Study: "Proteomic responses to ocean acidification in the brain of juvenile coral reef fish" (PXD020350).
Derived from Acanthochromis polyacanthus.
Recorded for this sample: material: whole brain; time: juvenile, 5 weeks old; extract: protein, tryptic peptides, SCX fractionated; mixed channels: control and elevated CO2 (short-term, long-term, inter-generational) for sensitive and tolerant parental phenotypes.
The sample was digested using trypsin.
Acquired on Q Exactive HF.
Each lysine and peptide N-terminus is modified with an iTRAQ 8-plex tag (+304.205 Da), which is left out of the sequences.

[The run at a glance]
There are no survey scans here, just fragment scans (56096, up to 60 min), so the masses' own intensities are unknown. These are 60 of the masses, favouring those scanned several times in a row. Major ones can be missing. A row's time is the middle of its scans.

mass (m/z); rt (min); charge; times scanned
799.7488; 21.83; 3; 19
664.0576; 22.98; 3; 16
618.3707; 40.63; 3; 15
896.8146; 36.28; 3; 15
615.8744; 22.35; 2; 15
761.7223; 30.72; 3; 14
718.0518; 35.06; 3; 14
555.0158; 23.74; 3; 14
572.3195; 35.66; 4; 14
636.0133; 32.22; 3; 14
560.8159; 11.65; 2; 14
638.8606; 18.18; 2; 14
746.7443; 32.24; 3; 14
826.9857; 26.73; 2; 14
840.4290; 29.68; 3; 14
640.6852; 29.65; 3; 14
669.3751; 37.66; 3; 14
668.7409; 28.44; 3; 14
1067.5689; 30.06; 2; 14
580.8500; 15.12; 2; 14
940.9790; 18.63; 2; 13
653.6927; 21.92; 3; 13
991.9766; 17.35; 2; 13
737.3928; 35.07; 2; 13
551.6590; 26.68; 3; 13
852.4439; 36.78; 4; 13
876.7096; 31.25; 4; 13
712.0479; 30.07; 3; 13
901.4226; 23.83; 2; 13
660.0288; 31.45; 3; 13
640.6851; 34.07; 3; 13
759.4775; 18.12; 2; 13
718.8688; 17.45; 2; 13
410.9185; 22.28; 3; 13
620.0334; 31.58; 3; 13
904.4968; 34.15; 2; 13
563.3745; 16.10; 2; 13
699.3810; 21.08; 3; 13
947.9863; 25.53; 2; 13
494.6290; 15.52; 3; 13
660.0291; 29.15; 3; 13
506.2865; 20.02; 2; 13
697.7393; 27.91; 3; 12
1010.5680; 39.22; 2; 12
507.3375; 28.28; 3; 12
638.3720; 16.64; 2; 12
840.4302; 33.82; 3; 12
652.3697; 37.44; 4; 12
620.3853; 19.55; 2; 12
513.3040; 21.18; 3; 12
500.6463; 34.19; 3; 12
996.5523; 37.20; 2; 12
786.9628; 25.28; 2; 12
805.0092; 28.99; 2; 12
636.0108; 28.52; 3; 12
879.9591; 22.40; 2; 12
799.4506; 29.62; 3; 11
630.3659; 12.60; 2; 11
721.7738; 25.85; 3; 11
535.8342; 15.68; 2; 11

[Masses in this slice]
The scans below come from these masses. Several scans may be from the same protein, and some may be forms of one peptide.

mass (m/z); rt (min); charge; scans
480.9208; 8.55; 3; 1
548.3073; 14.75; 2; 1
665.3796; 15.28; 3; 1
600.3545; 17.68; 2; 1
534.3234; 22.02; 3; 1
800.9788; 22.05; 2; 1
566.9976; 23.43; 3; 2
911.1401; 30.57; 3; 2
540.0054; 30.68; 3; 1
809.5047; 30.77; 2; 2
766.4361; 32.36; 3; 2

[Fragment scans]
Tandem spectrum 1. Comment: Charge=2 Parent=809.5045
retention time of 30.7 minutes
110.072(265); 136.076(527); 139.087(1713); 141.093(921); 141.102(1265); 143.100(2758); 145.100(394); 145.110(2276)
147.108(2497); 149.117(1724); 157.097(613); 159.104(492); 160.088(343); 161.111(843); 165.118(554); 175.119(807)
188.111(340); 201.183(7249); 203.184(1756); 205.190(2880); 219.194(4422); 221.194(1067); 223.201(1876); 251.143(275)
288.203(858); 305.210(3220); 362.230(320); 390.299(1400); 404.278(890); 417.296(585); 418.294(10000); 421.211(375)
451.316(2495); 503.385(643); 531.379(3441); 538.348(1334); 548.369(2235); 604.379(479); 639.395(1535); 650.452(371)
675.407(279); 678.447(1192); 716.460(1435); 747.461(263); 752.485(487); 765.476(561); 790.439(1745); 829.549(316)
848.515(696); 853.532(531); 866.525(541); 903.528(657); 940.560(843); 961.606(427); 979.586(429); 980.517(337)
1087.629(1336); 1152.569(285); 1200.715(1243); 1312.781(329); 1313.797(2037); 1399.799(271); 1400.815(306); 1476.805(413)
Match: LIFSTITSK (0.99)
From: 26S proteasome regulatory subunit 6B (A0A3Q1ERZ3)
Peak labels:
ion	m/z
y1	451.316
y2	538.348
y3	639.395
y4	752.485
y5	853.532
y6	940.560
y7	1087.629
y8	1200.715
b1	418.294
b2	531.379
b3	678.447
b4	765.476
b5	866.525
b4-H2O	747.461
b5-H2O	848.515
b6-H2O	961.606
a1	390.299
a2	503.385
a3	650.452
tag ion	305.210

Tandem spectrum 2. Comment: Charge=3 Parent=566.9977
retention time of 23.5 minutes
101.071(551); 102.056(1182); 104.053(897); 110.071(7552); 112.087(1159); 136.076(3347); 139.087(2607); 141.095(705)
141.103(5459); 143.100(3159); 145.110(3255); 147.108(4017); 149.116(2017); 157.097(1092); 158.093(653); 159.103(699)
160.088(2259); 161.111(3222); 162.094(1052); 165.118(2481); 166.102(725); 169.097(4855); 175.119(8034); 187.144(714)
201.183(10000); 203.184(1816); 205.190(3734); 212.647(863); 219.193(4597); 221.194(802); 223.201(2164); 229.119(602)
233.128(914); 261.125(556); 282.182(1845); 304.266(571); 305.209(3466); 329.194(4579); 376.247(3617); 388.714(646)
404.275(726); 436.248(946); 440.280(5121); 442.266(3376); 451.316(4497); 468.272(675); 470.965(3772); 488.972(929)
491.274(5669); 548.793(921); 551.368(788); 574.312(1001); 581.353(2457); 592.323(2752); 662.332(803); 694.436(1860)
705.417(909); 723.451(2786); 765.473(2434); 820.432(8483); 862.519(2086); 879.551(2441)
Match: ADTLDPALLRPGR (0.99)
From: 26S proteasome regulatory subunit 6B (A0A3Q1ERZ3)
Peak labels:
ion	m/z
y1	175.119
y3	329.194
y8	879.551
y8^2	440.280
b1	376.247
b2	491.274
b3	592.323
b4	705.417
b5	820.432
y1-NH3	158.093
y4-NH3	468.272
y5-NH3	581.353
y6-NH3	694.436
y7-NH3	765.473
y8-NH3	862.519
b3-H2O	574.312
internal PAL	282.182
internal PALLR	551.368
immonium R-NH3	112.087

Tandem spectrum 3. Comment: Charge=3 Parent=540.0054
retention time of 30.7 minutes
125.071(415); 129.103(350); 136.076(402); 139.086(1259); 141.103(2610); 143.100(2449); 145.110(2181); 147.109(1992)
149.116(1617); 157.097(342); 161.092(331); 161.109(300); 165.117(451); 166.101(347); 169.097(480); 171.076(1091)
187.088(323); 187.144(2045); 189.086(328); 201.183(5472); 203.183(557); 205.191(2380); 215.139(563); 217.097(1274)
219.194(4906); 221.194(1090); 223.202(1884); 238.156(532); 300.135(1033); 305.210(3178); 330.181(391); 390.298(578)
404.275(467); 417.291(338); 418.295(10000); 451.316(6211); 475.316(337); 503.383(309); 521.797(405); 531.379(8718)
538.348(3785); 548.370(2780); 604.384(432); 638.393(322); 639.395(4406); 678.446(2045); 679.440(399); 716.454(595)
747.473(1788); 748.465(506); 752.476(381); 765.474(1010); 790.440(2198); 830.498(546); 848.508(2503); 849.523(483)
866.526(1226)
The same neutral mass as scan 1, at another charge and at about the same time. Recurring here: that scan's b2, b3, b4, b5, y1, y2, y3 and y4.
Match: LIFSTITSK (0.99)
From: 26S proteasome regulatory subunit 6B (A0A3Q1ERZ3)
Peak labels:
ion	m/z
y1	451.316
y2	538.348
y3	639.395
y4	752.476
b1	418.295
b2	531.379
b3	678.446
b4	765.474
b5	866.526
b4-H2O	747.473
b5-H2O	848.508
a1	390.298
a2	503.383
internal ST-CO	161.092
internal ST-H2O	171.076
internal TI-CO	187.144
internal ST	189.086
internal TI	215.139
tag ion	305.210

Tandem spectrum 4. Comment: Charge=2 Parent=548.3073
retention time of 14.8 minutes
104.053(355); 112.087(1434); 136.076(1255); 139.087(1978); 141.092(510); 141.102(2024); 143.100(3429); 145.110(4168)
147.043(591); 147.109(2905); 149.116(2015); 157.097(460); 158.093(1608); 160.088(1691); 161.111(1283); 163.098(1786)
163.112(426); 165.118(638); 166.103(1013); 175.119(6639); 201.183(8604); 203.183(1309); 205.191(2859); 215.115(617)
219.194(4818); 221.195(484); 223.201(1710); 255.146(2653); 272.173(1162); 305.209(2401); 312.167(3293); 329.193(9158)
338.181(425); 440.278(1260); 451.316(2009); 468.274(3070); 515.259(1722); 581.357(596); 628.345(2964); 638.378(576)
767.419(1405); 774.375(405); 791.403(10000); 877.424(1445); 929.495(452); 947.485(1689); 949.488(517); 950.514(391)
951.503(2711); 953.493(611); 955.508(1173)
Match: YLGEGPR (0.99)
From: 26S proteasome regulatory subunit 6B (A0A3Q1ERZ3)
Peak labels:
ion	m/z
y1	175.119
y2	272.173
y3	329.193
y5	515.259
y6	628.345
b1	468.274
b2	581.357
b3	638.378
b4	767.419
y1-NH3	158.093
y2-NH3	255.146
y3-NH3	312.167
a1	440.278
immonium R-NH3	112.087
immonium Y	136.076

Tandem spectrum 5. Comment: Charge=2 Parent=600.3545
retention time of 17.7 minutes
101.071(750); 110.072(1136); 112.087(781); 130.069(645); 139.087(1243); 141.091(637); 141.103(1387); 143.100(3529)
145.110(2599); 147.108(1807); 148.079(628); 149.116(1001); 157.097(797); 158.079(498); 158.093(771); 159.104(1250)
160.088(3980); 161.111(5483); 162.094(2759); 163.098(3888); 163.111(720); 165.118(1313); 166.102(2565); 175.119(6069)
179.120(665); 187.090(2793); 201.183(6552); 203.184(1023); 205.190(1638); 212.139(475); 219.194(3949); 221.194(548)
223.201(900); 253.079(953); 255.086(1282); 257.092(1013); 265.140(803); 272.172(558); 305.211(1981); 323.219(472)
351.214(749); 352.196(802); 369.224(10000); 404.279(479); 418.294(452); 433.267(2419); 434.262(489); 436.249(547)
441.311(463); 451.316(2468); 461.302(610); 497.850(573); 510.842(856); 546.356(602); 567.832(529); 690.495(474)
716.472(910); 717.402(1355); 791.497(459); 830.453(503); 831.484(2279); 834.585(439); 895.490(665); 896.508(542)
Match: QIGIDPPR (0.99)
From: 26S proteasome regulatory subunit 6B (A0A3Q1ERZ3)
Peak labels:
ion	m/z
y1	175.119
y2	272.172
y3	369.224
b1	433.267
b2	546.356
b5	831.484
y1-NH3	158.093
y3-H2O	351.214
y3-NH3	352.196
immonium Q	101.071
immonium R-NH3	112.087
tag ion	305.211

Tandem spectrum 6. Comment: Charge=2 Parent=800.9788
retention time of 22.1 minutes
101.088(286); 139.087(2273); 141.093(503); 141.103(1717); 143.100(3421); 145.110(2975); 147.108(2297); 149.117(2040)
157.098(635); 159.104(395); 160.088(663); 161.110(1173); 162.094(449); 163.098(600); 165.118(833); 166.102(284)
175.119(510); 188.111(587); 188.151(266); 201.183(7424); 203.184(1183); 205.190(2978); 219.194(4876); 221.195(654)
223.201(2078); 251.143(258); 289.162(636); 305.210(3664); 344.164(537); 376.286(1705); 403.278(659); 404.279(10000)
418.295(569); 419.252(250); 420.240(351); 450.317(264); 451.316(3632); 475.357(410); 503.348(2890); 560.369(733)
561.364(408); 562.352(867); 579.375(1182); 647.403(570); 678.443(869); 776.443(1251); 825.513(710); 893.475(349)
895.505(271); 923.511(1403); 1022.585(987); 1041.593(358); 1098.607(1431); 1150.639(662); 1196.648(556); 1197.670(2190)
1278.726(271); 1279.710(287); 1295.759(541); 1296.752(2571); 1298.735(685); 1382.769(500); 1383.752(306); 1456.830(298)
Match: VVGSEFVQK (0.99)
From: 26S proteasome regulatory subunit 6B (A0A3Q1ERZ3)
Peak labels:
ion	m/z
y1	451.316
y2	579.375
y3	678.443
y4	825.513
y6	1041.593
y7	1098.607
y8	1197.670
b1	404.279
b2	503.348
b3	560.369
b4	647.403
b5	776.443
b6	923.511
b7	1022.585
b8	1150.639
y2-H2O	561.364
y2-NH3	562.352
a1	376.286
a2	475.357
tag ion	305.210

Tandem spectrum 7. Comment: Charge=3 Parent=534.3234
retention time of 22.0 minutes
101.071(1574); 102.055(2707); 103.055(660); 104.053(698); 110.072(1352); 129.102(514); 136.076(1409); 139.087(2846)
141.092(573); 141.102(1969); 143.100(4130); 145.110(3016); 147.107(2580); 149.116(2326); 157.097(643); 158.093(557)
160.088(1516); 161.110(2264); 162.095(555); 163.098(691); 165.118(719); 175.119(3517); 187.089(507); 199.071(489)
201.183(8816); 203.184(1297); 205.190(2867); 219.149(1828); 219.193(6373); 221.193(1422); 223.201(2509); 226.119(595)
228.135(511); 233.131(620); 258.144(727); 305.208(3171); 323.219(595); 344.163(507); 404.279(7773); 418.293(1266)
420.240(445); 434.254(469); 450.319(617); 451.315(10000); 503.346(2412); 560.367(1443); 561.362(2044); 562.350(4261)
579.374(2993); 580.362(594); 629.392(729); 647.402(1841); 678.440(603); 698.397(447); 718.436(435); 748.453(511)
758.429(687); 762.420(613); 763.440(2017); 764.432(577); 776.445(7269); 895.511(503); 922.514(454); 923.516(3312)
The same neutral mass as scan 6, at another charge and at about the same time. The peaks in common include that scan's b2, b3, b4, b5, b6, y1, y2 and y3.
Match: VVGSEFVQK (0.99)
From: 26S proteasome regulatory subunit 6B (A0A3Q1ERZ3)
Peak labels:
ion	m/z
y1	451.315
y2	579.374
y3	678.440
b1	404.279
b2	503.346
b3	560.367
b4	647.402
b5	776.445
b6	923.516
y2-H2O	561.362
y2-NH3	562.350
b4-H2O	629.392
b5-H2O	758.429
a6	895.511
immonium Q	101.071
immonium E	102.055
tag ion	305.208

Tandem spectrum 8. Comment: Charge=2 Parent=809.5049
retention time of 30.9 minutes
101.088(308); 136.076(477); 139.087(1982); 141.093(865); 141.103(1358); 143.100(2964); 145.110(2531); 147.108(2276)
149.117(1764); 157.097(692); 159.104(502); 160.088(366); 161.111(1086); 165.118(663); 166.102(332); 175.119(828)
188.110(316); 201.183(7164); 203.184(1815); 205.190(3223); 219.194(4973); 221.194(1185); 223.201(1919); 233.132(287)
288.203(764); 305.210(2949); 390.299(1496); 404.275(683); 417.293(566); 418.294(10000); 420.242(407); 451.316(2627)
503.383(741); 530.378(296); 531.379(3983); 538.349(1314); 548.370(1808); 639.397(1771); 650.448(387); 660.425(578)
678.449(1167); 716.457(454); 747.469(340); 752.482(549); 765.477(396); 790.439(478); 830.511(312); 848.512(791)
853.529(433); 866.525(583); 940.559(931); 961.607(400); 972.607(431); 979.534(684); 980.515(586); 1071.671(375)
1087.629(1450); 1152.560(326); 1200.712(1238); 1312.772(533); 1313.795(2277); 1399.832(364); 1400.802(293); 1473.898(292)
The same precursor as scan 1 and at about the same time. The peaks in common include scan 1's y1, y2, y3, y4, y5, y6, y7 and y8.
Match: LIFSTITSK (0.99)
From: 26S proteasome regulatory subunit 6B (A0A3Q1ERZ3)
Peak labels:
ion	m/z
y1	451.316
y2	538.349
y3	639.397
y4	752.482
y5	853.529
y6	940.559
y7	1087.629
y8	1200.712
b1	418.294
b2	531.379
b3	678.449
b4	765.477
b5	866.525
b4-H2O	747.469
b5-H2O	848.512
b6-H2O	961.607
a1	390.299
a2	503.383
a3	650.448
tag ion	305.210

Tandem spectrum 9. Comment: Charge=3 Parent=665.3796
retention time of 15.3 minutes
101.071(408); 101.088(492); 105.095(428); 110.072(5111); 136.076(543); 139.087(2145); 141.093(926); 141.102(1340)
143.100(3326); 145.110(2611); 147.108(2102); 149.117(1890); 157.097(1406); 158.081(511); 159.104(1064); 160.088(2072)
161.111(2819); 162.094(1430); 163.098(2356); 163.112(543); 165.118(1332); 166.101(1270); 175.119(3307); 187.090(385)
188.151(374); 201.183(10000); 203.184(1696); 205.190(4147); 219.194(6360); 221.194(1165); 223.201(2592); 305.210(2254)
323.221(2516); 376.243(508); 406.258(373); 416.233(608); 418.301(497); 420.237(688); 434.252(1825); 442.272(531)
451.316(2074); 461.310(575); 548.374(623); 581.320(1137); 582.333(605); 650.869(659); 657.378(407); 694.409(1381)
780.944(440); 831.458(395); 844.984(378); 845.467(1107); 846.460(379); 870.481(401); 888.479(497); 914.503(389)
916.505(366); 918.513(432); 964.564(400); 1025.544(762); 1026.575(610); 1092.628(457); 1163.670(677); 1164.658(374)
Match: EFLHAQEEVKR (0.99)
From: 26S proteasome regulatory subunit 6B (A0A3Q1ERZ3)
Peak labels:
ion	m/z
y1	175.119
y5	964.564
y6	1092.628
y7	1163.670
y7^2	582.333
y8^2	650.869
y10^2	780.944
b1	434.252
b2	581.320
b3	694.409
b4	831.458
b4^2	416.233
a1	406.258
immonium Q	101.071
immonium H	110.072
tag ion	305.210

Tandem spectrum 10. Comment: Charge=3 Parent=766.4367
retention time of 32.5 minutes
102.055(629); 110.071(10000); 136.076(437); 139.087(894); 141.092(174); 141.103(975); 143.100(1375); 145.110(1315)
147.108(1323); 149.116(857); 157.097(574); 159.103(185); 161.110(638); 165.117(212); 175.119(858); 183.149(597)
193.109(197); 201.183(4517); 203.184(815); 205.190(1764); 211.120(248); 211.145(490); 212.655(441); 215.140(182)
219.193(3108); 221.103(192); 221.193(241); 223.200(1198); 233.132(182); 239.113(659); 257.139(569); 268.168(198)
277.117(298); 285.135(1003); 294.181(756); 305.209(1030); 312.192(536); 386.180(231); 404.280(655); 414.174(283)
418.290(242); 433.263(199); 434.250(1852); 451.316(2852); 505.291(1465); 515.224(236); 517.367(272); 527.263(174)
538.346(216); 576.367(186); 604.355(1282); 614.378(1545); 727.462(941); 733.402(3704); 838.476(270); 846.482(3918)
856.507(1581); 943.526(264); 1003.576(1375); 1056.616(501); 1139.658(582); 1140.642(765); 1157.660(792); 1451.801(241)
Match: EAVELPLTHFELYK (0.99)
From: 26S proteasome regulatory subunit 6B (A0A3Q1ERZ3)
Peak labels:
ion	m/z
y1	451.316
y2	614.378
y3	727.462
y4	856.507
y5	1003.576
y6	1140.642
y9	1451.801
b1	434.250
b2	505.291
b3	604.355
b4	733.402
b5	846.482
b6	943.526
b7	1056.616
b8	1157.660
y11-H2O^2	838.476
b8-H2O	1139.658
a3	576.367
internal LP-CO	183.149
internal TH-CO	211.120
internal LP	211.145
internal TH-H2O	221.103
internal TH	239.113
internal HF-CO	257.139
internal FE	277.117
internal HF	285.135
internal PLT-H2O	294.181
internal PLT	312.192
internal THF	386.180
internal HFE	414.174
internal THFE	515.224
immonium E	102.055
immonium H	110.071
immonium Y	136.076
tag ion	305.209

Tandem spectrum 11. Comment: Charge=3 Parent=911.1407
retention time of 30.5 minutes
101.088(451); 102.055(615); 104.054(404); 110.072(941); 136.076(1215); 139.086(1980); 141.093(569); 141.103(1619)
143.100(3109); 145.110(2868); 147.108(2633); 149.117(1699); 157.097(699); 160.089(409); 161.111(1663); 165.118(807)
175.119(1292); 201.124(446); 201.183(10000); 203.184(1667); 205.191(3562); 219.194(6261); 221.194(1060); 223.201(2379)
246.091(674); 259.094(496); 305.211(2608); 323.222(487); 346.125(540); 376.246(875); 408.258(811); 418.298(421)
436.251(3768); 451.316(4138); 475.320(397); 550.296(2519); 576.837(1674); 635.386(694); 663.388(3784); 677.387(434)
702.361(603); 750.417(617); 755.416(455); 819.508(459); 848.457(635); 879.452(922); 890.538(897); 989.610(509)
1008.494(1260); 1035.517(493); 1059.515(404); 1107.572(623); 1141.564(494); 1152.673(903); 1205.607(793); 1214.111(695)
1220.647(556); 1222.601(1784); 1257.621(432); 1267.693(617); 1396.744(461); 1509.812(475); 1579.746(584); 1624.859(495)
Match: MNLSEEVDLEDYVARPDK (0.99)
From: 26S proteasome regulatory subunit 6B (A0A3Q1ERZ3)
Peak labels:
ion	m/z
y1	451.316
y4	819.508
y5	890.538
y6	989.610
y7	1152.673
y7^2	576.837
y8	1267.693
y9	1396.744
y10	1509.812
y10^2	755.416
y11	1624.859
b1	436.251
b2	550.296
b3	663.388
b4	750.417
b5	879.452
b6	1008.494
b7	1107.572
b8	1222.601
b11	1579.746
a1	408.258
a3	635.386
internal SEE	346.125
immonium E	102.055
immonium M	104.054
immonium Y	136.076
tag ion	305.211

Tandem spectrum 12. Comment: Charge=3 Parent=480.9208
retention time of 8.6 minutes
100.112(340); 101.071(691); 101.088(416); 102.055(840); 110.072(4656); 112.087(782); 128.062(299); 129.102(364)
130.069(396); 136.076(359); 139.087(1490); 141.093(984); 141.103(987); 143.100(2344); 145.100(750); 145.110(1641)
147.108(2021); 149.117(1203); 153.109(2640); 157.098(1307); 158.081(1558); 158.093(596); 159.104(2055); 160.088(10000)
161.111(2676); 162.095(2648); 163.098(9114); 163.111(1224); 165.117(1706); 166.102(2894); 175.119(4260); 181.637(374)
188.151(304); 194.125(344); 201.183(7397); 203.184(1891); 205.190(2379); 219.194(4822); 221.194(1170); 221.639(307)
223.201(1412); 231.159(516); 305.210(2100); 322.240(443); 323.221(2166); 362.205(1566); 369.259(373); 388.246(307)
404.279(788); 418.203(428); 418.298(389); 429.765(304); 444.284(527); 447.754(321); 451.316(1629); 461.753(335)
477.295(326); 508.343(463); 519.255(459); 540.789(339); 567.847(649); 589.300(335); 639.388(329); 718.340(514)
Match: RFDAQTGADR (0.90)
From: 26S proteasome regulatory subunit 6B (A0A3Q1ERZ3)
Peak labels:
ion	m/z
y1	175.119
y4	418.203
y5	519.255
y7	718.340
b1^2	231.159
b3^2	362.205
b5^2	461.753
b7^2	540.789
y1-NH3	158.093
immonium Q	101.071
immonium R-NH3	112.087
tag ion	305.210

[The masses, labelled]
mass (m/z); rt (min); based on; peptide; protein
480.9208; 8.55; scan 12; RFDAQTGADR; 26S proteasome regulatory subunit 6B (A0A3Q1ERZ3)
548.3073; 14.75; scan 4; YLGEGPR; 26S proteasome regulatory subunit 6B (A0A3Q1ERZ3)
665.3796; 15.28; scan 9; EFLHAQEEVKR; 26S proteasome regulatory subunit 6B (A0A3Q1ERZ3)
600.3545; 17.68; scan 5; QIGIDPPR; 26S proteasome regulatory subunit 6B (A0A3Q1ERZ3)
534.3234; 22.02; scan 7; VVGSEFVQK; 26S proteasome regulatory subunit 6B (A0A3Q1ERZ3)
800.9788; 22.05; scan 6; VVGSEFVQK; 26S proteasome regulatory subunit 6B (A0A3Q1ERZ3)
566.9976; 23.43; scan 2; ADTLDPALLRPGR; 26S proteasome regulatory subunit 6B (A0A3Q1ERZ3)
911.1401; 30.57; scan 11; MNLSEEVDLEDYVARPDK; 26S proteasome regulatory subunit 6B (A0A3Q1ERZ3)
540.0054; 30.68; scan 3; LIFSTITSK; 26S proteasome regulatory subunit 6B (A0A3Q1ERZ3)
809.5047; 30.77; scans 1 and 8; LIFSTITSK; 26S proteasome regulatory subunit 6B (A0A3Q1ERZ3)
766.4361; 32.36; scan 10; EAVELPLTHFELYK; 26S proteasome regulatory subunit 6B (A0A3Q1ERZ3)

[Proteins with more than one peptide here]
- Scans 1, 2, 3, 4, 5, 6, 7, 8, 9, 10, 11 and 12: 9 peptides of 26S proteasome regulatory subunit 6B (A0A3Q1ERZ3). These scans cover residues 70-80, 178-199, 229-244, 273-282, 313-325 and 342-368 of its 417 residues.